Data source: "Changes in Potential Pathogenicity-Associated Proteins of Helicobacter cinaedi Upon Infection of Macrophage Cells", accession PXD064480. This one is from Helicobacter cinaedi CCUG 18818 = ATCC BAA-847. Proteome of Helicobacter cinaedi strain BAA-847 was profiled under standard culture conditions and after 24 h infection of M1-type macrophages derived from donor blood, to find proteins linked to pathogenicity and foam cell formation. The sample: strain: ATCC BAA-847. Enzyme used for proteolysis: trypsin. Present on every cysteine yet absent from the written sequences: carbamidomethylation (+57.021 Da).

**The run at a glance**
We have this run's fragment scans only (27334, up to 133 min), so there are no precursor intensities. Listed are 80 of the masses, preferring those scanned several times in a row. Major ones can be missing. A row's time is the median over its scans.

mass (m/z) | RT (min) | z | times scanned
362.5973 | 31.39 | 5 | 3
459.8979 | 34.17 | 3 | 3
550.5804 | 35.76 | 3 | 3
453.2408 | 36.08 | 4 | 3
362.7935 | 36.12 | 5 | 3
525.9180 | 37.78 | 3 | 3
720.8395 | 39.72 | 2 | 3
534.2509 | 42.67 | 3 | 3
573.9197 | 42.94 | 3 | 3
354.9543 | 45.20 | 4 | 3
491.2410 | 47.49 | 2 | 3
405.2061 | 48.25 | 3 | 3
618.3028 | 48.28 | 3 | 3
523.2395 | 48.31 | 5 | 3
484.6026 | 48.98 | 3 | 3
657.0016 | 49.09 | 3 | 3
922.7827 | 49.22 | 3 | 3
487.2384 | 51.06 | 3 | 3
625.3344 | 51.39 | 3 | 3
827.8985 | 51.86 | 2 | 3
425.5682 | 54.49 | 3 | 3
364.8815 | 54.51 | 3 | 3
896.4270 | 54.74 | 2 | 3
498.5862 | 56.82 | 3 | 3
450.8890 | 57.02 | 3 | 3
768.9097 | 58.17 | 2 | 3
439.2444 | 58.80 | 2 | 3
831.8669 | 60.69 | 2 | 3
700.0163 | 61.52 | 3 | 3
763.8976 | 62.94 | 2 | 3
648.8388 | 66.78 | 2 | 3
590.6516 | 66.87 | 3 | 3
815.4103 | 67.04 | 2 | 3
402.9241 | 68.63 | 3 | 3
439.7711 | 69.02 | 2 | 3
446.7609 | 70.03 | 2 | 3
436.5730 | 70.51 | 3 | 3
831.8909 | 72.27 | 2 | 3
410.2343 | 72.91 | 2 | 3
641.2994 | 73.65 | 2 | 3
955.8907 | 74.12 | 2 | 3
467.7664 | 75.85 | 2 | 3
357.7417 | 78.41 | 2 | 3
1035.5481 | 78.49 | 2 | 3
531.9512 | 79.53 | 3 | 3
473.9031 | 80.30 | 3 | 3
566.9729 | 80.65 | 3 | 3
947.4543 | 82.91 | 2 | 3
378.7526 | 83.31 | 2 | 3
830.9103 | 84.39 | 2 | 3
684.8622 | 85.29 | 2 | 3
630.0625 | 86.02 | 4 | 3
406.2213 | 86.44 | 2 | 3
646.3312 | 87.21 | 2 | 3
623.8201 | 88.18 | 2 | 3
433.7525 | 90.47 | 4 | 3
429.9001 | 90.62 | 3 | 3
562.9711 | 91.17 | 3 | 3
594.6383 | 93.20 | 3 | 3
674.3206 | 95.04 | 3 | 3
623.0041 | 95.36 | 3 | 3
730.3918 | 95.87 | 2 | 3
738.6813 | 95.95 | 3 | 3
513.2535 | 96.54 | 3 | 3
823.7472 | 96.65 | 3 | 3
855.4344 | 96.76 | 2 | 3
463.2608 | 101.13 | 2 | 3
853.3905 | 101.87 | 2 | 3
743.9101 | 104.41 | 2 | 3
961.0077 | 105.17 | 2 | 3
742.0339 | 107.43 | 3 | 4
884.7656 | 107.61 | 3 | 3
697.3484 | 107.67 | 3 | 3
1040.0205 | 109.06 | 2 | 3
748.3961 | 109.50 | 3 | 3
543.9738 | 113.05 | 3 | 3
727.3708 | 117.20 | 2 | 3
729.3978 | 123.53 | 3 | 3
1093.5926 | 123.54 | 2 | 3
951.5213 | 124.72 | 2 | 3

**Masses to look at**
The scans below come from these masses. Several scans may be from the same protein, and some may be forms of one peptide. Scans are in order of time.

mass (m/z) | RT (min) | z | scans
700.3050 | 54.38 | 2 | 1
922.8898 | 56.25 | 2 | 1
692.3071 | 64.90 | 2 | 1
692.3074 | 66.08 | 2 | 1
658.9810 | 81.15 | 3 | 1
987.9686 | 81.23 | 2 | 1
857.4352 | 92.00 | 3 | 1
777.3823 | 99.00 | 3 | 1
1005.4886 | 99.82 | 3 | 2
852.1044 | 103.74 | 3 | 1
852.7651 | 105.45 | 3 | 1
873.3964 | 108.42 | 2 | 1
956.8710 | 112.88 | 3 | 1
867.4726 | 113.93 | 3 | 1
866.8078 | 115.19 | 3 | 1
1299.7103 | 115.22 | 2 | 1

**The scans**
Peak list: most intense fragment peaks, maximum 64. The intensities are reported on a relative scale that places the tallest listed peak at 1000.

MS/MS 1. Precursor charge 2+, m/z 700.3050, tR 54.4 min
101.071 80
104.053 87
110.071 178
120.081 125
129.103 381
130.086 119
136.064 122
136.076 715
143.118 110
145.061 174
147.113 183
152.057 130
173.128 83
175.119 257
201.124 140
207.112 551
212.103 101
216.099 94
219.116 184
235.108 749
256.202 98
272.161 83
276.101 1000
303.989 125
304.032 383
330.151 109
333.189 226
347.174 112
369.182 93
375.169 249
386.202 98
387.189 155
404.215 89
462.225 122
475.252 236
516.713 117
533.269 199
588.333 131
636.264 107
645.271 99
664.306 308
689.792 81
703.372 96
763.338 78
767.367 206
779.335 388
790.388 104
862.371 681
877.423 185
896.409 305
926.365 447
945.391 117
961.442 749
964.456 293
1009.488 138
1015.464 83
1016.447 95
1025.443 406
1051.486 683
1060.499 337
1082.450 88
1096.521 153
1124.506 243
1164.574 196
Identified fragments: y1 at 175.119, y3 at 333.189, y4 at 462.225, y5 at 533.269, y6 at 664.306, y7 at 779.335, y8 at 926.365, y9 at 1025.443, y10 at 1124.506, b3 at 276.101, b4 at 375.169, y8-CH4SO at 862.371, y9-CH4SO at 961.442, b3-CH4SO at 212.103, a2 at 101.071, a4 at 347.174, immonium M at 104.053
Ranking:
#1 GAM(+15.99)VVM(+15.99)DMAESAR | 99%

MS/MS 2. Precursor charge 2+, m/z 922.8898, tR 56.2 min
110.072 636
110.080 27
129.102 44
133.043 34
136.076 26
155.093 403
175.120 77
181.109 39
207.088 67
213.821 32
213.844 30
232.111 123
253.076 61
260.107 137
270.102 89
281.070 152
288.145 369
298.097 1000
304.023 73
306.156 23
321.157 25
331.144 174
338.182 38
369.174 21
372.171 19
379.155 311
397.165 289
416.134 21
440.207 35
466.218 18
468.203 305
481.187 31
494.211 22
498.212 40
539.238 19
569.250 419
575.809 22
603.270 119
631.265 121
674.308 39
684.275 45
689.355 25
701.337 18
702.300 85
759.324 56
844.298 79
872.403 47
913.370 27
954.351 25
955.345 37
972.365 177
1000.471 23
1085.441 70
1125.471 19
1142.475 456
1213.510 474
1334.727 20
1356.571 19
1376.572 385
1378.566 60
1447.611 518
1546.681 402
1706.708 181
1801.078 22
Identified fragments: y1 at 175.120, y2 at 338.182, y3 at 498.212, y4 at 569.250, y5 at 684.275, y6 at 844.298, y7 at 972.365, y8 at 1085.441, y9 at 1142.475, y10 at 1213.510, y11 at 1376.572, y12 at 1447.611, y13 at 1546.681, y14 at 1706.708, b2 at 298.097, b3 at 397.165, b4 at 468.203, b5 at 631.265, b6 at 702.300, b7 at 759.324, b8 at 872.403, b9 at 1000.471, y2-NH3 at 321.157, y3-NH3 at 481.187, y7-H2O at 954.351, y7-NH3 at 955.345, b3-H2O at 379.155, a2 at 270.102, a3 at 369.174, a4 at 440.207, a5 at 603.270, a6 at 674.308, internal CV-CO at 232.111, internal CV at 260.107, internal CVA at 331.144, immonium H at 110.072, immonium C(cam) at 133.043, immonium Y at 136.076
Ranking:
#1 HCVAYAGIQCDACYR selected as M+1 | 99%

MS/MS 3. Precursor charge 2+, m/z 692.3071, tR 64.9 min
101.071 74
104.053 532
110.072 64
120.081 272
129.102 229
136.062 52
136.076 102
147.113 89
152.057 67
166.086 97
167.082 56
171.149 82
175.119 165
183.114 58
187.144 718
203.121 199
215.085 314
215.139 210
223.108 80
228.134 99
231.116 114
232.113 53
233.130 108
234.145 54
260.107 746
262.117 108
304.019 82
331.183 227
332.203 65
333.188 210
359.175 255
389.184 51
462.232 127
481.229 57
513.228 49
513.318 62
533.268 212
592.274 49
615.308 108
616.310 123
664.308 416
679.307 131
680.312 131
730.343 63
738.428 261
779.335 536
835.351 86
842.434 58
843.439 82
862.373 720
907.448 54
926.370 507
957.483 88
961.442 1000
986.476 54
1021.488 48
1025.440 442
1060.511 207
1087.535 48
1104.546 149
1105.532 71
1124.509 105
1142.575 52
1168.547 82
Compared with scan 1, the neutral mass is about 16.00 Da lighter. Shared peaks include that scan's y3, y4, y5, y6, y7, y8, y9 and y10. Shifted by that mass: scan 1's b3 to 260.107, b4 to 359.175.
Identified fragments: y1 at 175.119, y3 at 333.188, y4 at 462.232, y5 at 533.268, y6 at 664.308, y7 at 779.335, y8 at 926.370, y9 at 1025.440, y9^2 at 513.228, y10 at 1124.509, b3 at 260.107, b4 at 359.175, y8-CH4SO at 862.373, y9-CH4SO at 961.442, y10-CH4SO at 1060.511, a2 at 101.071, a3 at 232.113, a4 at 331.183, immonium M at 104.053
Ranking:
#1 GAMVVM(+15.99)DMAESAR | 99%

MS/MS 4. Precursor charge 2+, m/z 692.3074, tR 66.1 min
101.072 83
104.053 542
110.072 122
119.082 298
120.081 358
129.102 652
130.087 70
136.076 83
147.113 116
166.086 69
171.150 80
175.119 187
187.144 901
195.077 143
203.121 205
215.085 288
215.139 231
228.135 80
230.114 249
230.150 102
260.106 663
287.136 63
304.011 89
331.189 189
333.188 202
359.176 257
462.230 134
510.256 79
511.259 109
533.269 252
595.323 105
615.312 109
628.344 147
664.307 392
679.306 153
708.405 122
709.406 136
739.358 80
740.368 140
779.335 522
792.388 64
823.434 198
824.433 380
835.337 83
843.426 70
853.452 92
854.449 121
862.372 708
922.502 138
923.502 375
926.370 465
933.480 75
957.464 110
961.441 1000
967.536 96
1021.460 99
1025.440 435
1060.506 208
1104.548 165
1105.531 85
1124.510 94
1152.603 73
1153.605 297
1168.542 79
Same precursor as scan 3. Shared peaks include that scan's y3, y4, y5, y6, y7, y8, y9 and y10.
Identified fragments: y1 at 175.119, y3 at 333.188, y4 at 462.230, y5 at 533.269, y6 at 664.307, y7 at 779.335, y8 at 926.370, y9 at 1025.440, y10 at 1124.510, b3 at 260.106, b4 at 359.176, y8-CH4SO at 862.372, y9-CH4SO at 961.441, y10-CH4SO at 1060.506, a2 at 101.072, immonium M at 104.053
Ranking:
#1 GAMVVM(+15.99)DMAESAR | 99%

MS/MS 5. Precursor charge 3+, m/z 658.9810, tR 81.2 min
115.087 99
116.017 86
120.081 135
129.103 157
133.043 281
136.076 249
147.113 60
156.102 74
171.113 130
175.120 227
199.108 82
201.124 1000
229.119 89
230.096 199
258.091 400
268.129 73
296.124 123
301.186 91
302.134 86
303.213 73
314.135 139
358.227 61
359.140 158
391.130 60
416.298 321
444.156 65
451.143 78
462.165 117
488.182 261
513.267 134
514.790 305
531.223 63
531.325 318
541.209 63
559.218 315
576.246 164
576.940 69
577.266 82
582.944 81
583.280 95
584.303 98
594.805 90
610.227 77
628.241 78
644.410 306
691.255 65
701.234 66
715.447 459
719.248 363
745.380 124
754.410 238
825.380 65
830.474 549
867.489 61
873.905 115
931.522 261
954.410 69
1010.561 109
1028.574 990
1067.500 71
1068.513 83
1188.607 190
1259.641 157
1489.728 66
Identified fragments: y1 at 175.120, y2 at 303.213, y3 at 416.298, y4 at 531.325, y5 at 644.410, y6 at 715.447, y6^2 at 358.227, y7 at 830.474, y8 at 931.522, y9 at 1028.574, y9^2 at 514.790, y10 at 1188.607, y10^2 at 594.805, y11 at 1259.641, y13 at 1489.728, y14^2 at 825.380, y15^2 at 873.905, y15^3 at 582.944, b2 at 229.119, y9-H2O at 1010.561, a2 at 201.124, internal PT-CO at 171.113, internal PT at 199.108, internal PC-CO at 230.096, internal PC at 258.091, internal PTD-H2O at 296.124, internal TEA at 302.134, internal PTD at 314.135, internal PCT at 359.140, internal CTE at 391.130, internal CTEA at 462.165, internal PCTE at 488.182, internal PCTEA at 559.218, internal PCTEAC at 719.248, immonium C(cam) at 133.043, y15^3 M+1 at 583.280
Ranking:
#1 DIPCTEACPTDALDLKR | 99%

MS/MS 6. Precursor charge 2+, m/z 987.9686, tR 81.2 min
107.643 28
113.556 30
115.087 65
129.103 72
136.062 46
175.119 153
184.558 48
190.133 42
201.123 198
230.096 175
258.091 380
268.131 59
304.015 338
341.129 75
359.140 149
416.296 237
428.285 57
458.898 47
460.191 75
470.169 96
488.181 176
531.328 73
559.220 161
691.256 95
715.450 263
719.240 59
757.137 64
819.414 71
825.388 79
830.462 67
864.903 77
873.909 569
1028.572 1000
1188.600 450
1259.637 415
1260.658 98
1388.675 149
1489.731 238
Same neutral mass as scan 5, at another charge and at about the same time. Recurring here: scan 5's y6, y7, y9, y10, y11, y13, y14^2 and y15^2.
Identified fragments: y1 at 175.119, y3 at 416.296, y4 at 531.328, y6 at 715.450, y7 at 830.462, y9 at 1028.572, y10 at 1188.600, y11 at 1259.637, y12 at 1388.675, y13 at 1489.731, y14^2 at 825.388, y15^2 at 873.909, y15-H2O^2 at 864.903, a2 at 201.123, internal PC-CO at 230.096, internal PC at 258.091, internal PCT-H2O at 341.129, internal PCT at 359.140, internal PCTE at 488.181, internal PCTEA at 559.220
Ranking:
#1 DIPCTEACPTDALDLKR | 99%

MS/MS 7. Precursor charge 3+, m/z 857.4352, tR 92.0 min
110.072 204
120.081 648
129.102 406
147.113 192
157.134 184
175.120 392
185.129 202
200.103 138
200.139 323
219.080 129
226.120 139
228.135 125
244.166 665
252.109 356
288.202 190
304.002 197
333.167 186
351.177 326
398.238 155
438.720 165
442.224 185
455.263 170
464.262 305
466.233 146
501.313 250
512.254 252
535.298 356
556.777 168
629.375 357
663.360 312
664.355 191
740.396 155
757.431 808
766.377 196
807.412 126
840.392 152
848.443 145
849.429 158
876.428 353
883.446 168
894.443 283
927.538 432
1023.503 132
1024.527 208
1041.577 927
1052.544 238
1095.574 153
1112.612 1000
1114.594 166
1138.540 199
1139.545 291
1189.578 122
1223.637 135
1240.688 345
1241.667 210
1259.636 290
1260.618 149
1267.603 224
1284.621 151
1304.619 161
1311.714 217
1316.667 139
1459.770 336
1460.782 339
Identified fragments: y1 at 175.120, y2 at 288.202, y4 at 501.313, y5 at 629.375, y6 at 757.431, y8 at 927.538, y9 at 1041.577, y10 at 1112.612, y11 at 1240.688, y12 at 1311.714, b2 at 252.109, b3 at 351.177, b4 at 464.262, b5 at 535.298, b6 at 663.360, b8 at 807.412, b9 at 894.443, b11^2 at 556.777, y6-NH3 at 740.396, y11-NH3 at 1223.637, b3-H2O at 333.167, b9-H2O at 876.428, b9-H2O^2 at 438.720, b10-H2O at 1023.503, b10-H2O^2 at 512.254, b23-H2O^2 at 1189.578, internal LA-CO at 157.134, internal LA at 185.129, internal AQ at 200.103, internal VQ-CO at 200.139, internal AM(+15.99) at 219.080, internal VQ at 228.135, internal NVLA at 398.238, internal QNVL at 455.263, immonium H at 110.072, immonium F at 120.081
Ranking:
#1 HNVLAQSGSFAM(+15.99)AQANAVQQNVLR | 99%

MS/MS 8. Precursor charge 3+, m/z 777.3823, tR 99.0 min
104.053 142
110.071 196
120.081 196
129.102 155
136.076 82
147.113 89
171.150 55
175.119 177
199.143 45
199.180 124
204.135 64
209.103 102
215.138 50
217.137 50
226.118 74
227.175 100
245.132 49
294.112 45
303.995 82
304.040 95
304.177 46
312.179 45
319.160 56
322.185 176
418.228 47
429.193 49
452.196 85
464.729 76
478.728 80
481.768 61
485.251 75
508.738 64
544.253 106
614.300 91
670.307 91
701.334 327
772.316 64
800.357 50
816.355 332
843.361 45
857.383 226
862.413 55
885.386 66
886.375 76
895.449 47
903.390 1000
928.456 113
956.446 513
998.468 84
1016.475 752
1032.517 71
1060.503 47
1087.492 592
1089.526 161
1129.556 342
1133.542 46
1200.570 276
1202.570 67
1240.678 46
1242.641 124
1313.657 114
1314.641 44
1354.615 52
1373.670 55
Identified fragments: no ion series assigned
Ranking: no reliable match
A peptide near this m/z would explain some peaks: LAHYGEEGVMLLLSDSTNSHR (3+), giving y1 at 175.119, y2 at 312.179, b3 at 322.185, b4 at 485.251, y5 at 614.300, y6 at 701.334, b7 at 800.357, y7 at 816.355, b8 at 857.383, y8 at 903.390, b9 at 956.446, y9 at 1016.475, b10 at 1087.492, y10 at 1129.556, b11 at 1200.570, y11 at 1242.641, b12 at 1313.657

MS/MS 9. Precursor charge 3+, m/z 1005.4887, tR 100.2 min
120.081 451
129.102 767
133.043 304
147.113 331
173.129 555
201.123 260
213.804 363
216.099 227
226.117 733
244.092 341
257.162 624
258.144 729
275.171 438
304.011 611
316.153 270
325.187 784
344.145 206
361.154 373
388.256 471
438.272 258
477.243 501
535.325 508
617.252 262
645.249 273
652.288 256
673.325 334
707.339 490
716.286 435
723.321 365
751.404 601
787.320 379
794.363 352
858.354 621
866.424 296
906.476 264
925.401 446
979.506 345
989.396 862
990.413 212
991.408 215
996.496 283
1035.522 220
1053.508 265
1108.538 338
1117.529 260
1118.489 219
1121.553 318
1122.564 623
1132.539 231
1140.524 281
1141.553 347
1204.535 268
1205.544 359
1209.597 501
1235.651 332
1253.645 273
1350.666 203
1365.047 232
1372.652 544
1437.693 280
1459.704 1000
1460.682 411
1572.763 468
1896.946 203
Identified fragments: no ion series assigned
Ranking: no confident match

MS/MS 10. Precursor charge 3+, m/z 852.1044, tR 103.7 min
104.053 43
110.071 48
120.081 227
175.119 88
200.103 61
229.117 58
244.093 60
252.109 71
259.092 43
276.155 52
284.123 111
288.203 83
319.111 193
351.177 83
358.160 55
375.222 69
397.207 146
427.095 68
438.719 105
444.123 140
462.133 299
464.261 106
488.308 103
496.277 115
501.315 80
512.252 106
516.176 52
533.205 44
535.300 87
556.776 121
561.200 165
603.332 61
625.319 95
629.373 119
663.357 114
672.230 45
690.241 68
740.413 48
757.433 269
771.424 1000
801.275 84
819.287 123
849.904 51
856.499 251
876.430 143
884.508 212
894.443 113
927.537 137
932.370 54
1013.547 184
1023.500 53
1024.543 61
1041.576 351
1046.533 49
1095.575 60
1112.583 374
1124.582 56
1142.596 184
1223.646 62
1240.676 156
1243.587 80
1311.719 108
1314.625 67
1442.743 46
Compared with scan 7, this peptide measures about 15.99 Da lighter. The peaks in common include that scan's y2, y4, y5, y6, y8, y9, y11 and y12.
Identified fragments: y1 at 175.119, y2 at 288.203, y4 at 501.315, y5 at 629.373, y6 at 757.433, y7 at 856.499, y8 at 927.537, y9 at 1041.576, y11 at 1240.676, y12 at 1311.719, y13 at 1442.743, b2 at 252.109, b3 at 351.177, b4 at 464.261, b5 at 535.300, b6 at 663.357, b9 at 894.443, b11^2 at 556.776, b12 at 1243.587, b13 at 1314.625, b17^2 at 849.904, y11-NH3 at 1223.646, b9-H2O at 876.430, b9-H2O^2 at 438.719, b10-H2O at 1023.500, b10-H2O^2 at 512.252, internal AQ at 200.103, immonium M at 104.053, immonium H at 110.071, immonium F at 120.081
Ranking:
#1 HNVLAQSGSFAMAQANAVQQNVLR | 99%

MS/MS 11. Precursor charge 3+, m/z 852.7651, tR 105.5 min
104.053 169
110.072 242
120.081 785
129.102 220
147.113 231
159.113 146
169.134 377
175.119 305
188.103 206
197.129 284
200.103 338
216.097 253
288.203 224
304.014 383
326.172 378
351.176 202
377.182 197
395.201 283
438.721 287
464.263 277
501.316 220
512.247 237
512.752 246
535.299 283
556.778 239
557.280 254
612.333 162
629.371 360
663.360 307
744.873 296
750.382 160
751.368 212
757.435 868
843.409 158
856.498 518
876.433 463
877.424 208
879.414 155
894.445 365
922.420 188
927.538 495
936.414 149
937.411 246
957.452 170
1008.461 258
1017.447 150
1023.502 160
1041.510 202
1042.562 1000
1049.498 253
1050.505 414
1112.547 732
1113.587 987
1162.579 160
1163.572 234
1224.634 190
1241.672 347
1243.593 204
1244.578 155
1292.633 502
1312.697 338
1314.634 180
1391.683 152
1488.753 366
Identified fragments: y1 at 175.119, y2 at 288.203, y4 at 501.316, y5 at 629.371, y6 at 757.435, y7 at 856.498, y8 at 927.538, y9 at 1042.562, y10 at 1113.587, y11 at 1241.672, y12 at 1312.697, b3 at 351.176, b4 at 464.263, b5 at 535.299, b6 at 663.360, b7 at 750.382, b9 at 894.445, b10 at 1041.510, b11 at 1112.547, b11^2 at 556.778, b12 at 1243.593, b13 at 1314.634, y11-NH3 at 1224.634, b8-H2O^2 at 395.201, b9-H2O at 876.433, b9-NH3 at 877.424, b9-H2O^2 at 438.721, b10-H2O at 1023.502, b10-H2O^2 at 512.247, b10-NH3^2 at 512.752, internal QS-CO at 188.103, internal AQ at 200.103, internal QS at 216.097, immonium M at 104.053, immonium H at 110.072, immonium F at 120.081, b11^2 M+1 at 557.280
Ranking:
#1 HNVLAQSGSFAMAQAN(+0.98)AVQQNVLR selected as M+1 | 90%

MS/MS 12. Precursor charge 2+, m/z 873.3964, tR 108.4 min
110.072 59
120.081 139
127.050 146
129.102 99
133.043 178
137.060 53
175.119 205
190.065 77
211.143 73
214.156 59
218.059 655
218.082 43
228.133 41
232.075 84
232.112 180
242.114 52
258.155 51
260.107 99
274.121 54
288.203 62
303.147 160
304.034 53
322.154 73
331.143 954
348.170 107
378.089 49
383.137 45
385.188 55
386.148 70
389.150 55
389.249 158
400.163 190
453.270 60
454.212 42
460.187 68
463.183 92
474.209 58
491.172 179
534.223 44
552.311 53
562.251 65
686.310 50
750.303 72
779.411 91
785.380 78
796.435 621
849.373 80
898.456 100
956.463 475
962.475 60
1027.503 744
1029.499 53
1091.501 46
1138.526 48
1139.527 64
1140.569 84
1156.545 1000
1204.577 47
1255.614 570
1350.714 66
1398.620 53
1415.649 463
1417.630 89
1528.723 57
Identified fragments: y1 at 175.119, y2 at 288.203, y3 at 389.249, y4 at 552.311, y6 at 796.435, y7 at 956.463, y8 at 1027.503, y9 at 1156.545, y10 at 1255.614, y11 at 1415.649, y12 at 1528.723, b2 at 218.059, b3 at 331.143, b4 at 491.172, y6-NH3 at 779.411, y9-H2O at 1138.526, y9-NH3 at 1139.527, y11-NH3 at 1398.620, a1 at 133.043, a2 at 190.065, a3 at 303.147, internal AC at 232.075, internal CV-CO at 232.112, internal CV at 260.107, internal LC at 274.121, internal CVE at 389.150, internal CVEA at 460.187, immonium F at 120.081
Ranking:
#1 CGLCVEACPFYTLR | 99%

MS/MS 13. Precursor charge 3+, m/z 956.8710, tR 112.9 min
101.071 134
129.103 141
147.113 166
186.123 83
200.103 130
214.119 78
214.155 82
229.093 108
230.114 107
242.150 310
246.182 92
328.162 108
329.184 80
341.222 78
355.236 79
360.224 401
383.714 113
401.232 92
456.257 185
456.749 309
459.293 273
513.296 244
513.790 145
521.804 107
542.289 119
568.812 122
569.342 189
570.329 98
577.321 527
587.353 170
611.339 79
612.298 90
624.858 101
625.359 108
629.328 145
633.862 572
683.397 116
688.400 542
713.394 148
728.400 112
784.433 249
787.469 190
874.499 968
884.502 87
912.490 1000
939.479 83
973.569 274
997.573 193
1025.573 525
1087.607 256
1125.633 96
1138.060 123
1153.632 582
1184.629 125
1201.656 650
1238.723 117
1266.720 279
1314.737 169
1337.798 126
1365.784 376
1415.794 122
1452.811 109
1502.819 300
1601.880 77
Identified fragments: y1 at 147.113, y2 at 246.182, y3 at 360.224, y4 at 459.293, y5 at 587.353, y6 at 688.400, y7 at 787.469, y8 at 874.499, y9 at 973.569, y10 at 1087.607, y11 at 1201.656, y12 at 1314.737, y13 at 1415.794, y14 at 1502.819, y15 at 1601.880, b4 at 456.257, b5 at 569.342, b7 at 713.394, b8 at 784.433, b9 at 912.490, b9^2 at 456.749, b10 at 1025.573, b10^2 at 513.296, b11 at 1153.632, b11^2 at 577.321, b12 at 1266.720, b12^2 at 633.862, b13 at 1365.784, b13^2 at 683.397, b14 at 1452.811, y1-H2O at 129.103, y5-NH3 at 570.329, y11-NH3 at 1184.629, b8-H2O^2 at 383.714, b11-NH3^2 at 568.812, b12-H2O^2 at 624.858, a10 at 997.573, a11 at 1125.633, a12 at 1238.723, a13 at 1337.798, internal NV-CO at 186.123, internal AQ at 200.103, internal NV at 214.119, internal QI-CO at 214.155, internal NN at 229.093, internal TQ at 230.114, internal QI at 242.150, internal NNV at 328.162, internal TIN at 329.184, internal IQL at 355.236, immonium Q at 101.071, b12-H2O^2 M+1 at 625.359
Ranking:
#1 LRADIGSAQIQLVSTINNVSVTQVNVK selected as M+1 | 99%

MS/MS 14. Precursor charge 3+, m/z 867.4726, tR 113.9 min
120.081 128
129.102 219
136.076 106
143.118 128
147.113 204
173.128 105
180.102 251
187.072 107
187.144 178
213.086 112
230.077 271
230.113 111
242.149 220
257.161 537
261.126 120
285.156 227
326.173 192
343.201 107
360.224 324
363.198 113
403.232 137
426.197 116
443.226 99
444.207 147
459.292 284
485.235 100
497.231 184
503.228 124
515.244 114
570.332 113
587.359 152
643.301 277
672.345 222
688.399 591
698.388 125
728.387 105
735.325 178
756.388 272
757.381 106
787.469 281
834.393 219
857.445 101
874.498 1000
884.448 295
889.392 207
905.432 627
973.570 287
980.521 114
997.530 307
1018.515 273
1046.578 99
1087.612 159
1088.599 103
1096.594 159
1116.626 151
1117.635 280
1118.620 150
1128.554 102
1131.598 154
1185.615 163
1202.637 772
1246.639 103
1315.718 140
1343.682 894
Identified fragments: y1 at 147.113, y3 at 360.224, y4 at 459.292, y6 at 688.399, y7 at 787.469, y8 at 874.498, y9 at 973.570, y10 at 1087.612, y11 at 1202.637, y12 at 1315.718, b2 at 187.072, b5 at 444.207, b6 at 515.244, b7 at 643.301, b8 at 756.388, b9 at 884.448, b10 at 997.530, b11 at 1096.594, y1-H2O at 129.102, y3-NH3 at 343.201, y11-NH3 at 1185.615, b5-H2O at 426.197, b6-H2O at 497.231, internal N(+0.98)N at 230.077, internal TQ at 230.113, internal QI at 242.149, internal TQVN at 443.226
Ranking:
#1 ADIGSAQIQLVSTIN(+0.98)NVSVTQVNVK selected as M+1 | 55%
#2 ADIGSAQIQLVSTINN(+0.98)VSVTQVNVK selected as M+1 | 35%

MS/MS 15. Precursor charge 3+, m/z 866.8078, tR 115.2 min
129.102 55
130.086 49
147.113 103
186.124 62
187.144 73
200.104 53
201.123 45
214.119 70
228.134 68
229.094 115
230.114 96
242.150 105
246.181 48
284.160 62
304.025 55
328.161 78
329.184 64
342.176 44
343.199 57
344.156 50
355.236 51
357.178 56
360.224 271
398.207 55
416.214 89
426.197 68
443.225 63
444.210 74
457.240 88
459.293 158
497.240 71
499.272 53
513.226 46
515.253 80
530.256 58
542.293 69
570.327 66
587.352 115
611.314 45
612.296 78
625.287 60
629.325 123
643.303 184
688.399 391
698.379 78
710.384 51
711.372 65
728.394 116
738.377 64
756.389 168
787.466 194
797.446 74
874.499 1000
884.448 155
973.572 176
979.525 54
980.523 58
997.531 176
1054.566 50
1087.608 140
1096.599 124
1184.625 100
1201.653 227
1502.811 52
Identified fragments: y1 at 147.113, y2 at 246.181, y3 at 360.224, y4 at 459.293, y5 at 587.352, y6 at 688.399, y7 at 787.466, y8 at 874.499, y9 at 973.572, y10 at 1087.608, y11 at 1201.653, y14 at 1502.811, b4 at 357.178, b5 at 444.210, b7 at 643.303, b8 at 756.389, b9 at 884.448, b10 at 997.531, b11 at 1096.599, y1-H2O at 129.102, y1-NH3 at 130.086, y3-NH3 at 343.199, y5-NH3 at 570.327, y11-NH3 at 1184.625, b5-H2O at 426.197, b6-H2O at 497.240, b8-H2O at 738.377, b10-H2O at 979.525, a4 at 329.184, a5 at 416.214, a8 at 728.394, internal NV-CO at 186.124, internal AQ at 200.104, internal VT at 201.123, internal NV at 214.119, internal IN at 228.134, internal NN at 229.094, internal TQ at 230.114, internal QI at 242.150, internal NNV at 328.161, internal INN at 342.176, internal GSAQ at 344.156, internal IQL at 355.236, internal TINN at 443.225, b10-H2O M+1 at 980.523
Ranking:
#1 ADIGSAQIQLVSTINNVSVTQVNVK | 99%

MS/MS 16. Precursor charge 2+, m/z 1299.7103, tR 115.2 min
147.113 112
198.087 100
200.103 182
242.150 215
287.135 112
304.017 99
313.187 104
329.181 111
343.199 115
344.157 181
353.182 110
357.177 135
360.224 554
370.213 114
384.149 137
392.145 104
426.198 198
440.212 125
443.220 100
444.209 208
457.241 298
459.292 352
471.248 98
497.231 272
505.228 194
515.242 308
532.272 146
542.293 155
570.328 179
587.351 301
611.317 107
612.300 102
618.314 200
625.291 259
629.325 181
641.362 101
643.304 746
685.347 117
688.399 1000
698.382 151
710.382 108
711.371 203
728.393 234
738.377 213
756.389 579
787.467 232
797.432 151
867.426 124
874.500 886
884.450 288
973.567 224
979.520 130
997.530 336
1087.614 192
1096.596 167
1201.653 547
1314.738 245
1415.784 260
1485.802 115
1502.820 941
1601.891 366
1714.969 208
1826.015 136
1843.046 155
The same neutral mass as scan 15, in a different charge state and at about the same time. Recurring here: that scan's y5, y6, y7, y8, y9, y10, y11 and y14.
Identified fragments: y1 at 147.113, y3 at 360.224, y4 at 459.292, y5 at 587.351, y6 at 688.399, y7 at 787.467, y8 at 874.500, y9 at 973.567, y10 at 1087.614, y11 at 1201.653, y12 at 1314.738, y13 at 1415.784, y14 at 1502.820, y15 at 1601.891, y16 at 1714.969, b4 at 357.177, b5 at 444.209, b6 at 515.242, b7 at 643.304, b8 at 756.389, b9 at 884.450, b10 at 997.530, b11 at 1096.596, y3-NH3 at 343.199, y5-NH3 at 570.328, y14-NH3 at 1485.802, y17-NH3 at 1826.015, b5-H2O at 426.198, b6-H2O at 497.231, b7-H2O at 625.291, b8-H2O at 738.377, b9-NH3 at 867.426, b10-H2O at 979.520, a4 at 329.181, a8 at 728.393, internal AQ at 200.103, internal QI at 242.150, internal SAQ at 287.135, internal AQI at 313.187, internal GSAQ at 344.157
Ranking:
#1 ADIGSAQIQLVSTINNVSVTQVNVK | 99%

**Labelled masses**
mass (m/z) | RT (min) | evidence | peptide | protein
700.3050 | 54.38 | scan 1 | GAM(+15.99)VVM(+15.99)DMAESAR | flaB
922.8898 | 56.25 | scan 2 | HCVAYAGIQCDACYR selected as M+1 | napG
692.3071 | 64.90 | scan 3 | GAMVVM(+15.99)DMAESAR | flaB
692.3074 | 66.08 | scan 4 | GAMVVM(+15.99)DMAESAR | flaB
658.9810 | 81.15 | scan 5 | DIPCTEACPTDALDLKR | napG
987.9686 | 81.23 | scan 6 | DIPCTEACPTDALDLKR | napG
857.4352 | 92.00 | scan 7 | HNVLAQSGSFAM(+15.99)AQANAVQQNVLR | flaB
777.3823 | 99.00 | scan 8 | unknown | -
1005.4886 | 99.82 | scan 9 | unknown | -
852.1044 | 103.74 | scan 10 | HNVLAQSGSFAMAQANAVQQNVLR | flaB
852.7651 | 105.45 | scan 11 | HNVLAQSGSFAMAQAN(+0.98)AVQQNVLR selected as M+1 | flaB
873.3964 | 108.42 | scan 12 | CGLCVEACPFYTLR | napG
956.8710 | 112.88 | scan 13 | LRADIGSAQIQLVSTINNVSVTQVNVK selected as M+1 | flaB
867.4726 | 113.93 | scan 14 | ADIGSAQIQLVSTIN(+0.98)NVSVTQVNVK selected as M+1 (uncertain) | flaB
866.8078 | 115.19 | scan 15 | ADIGSAQIQLVSTINNVSVTQVNVK | flaB
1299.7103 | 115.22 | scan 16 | ADIGSAQIQLVSTINNVSVTQVNVK | flaB

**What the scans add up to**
- Scans 1, 3, 4, 7, 10, 11, 13, 14, 15 and 16: 4 peptides of Flagellin (flaB, A0AAI8MNV5). These scans cover residues 423-435, 441-467 and 488-511 of its 514 residues.
- Scans 2, 5, 6 and 12: 3 peptides of Ferredoxin-type protein NapG (napG, A0AAI8MNJ5). These scans cover residues 66-79, 106-122 and 155-169 of its 273 residues.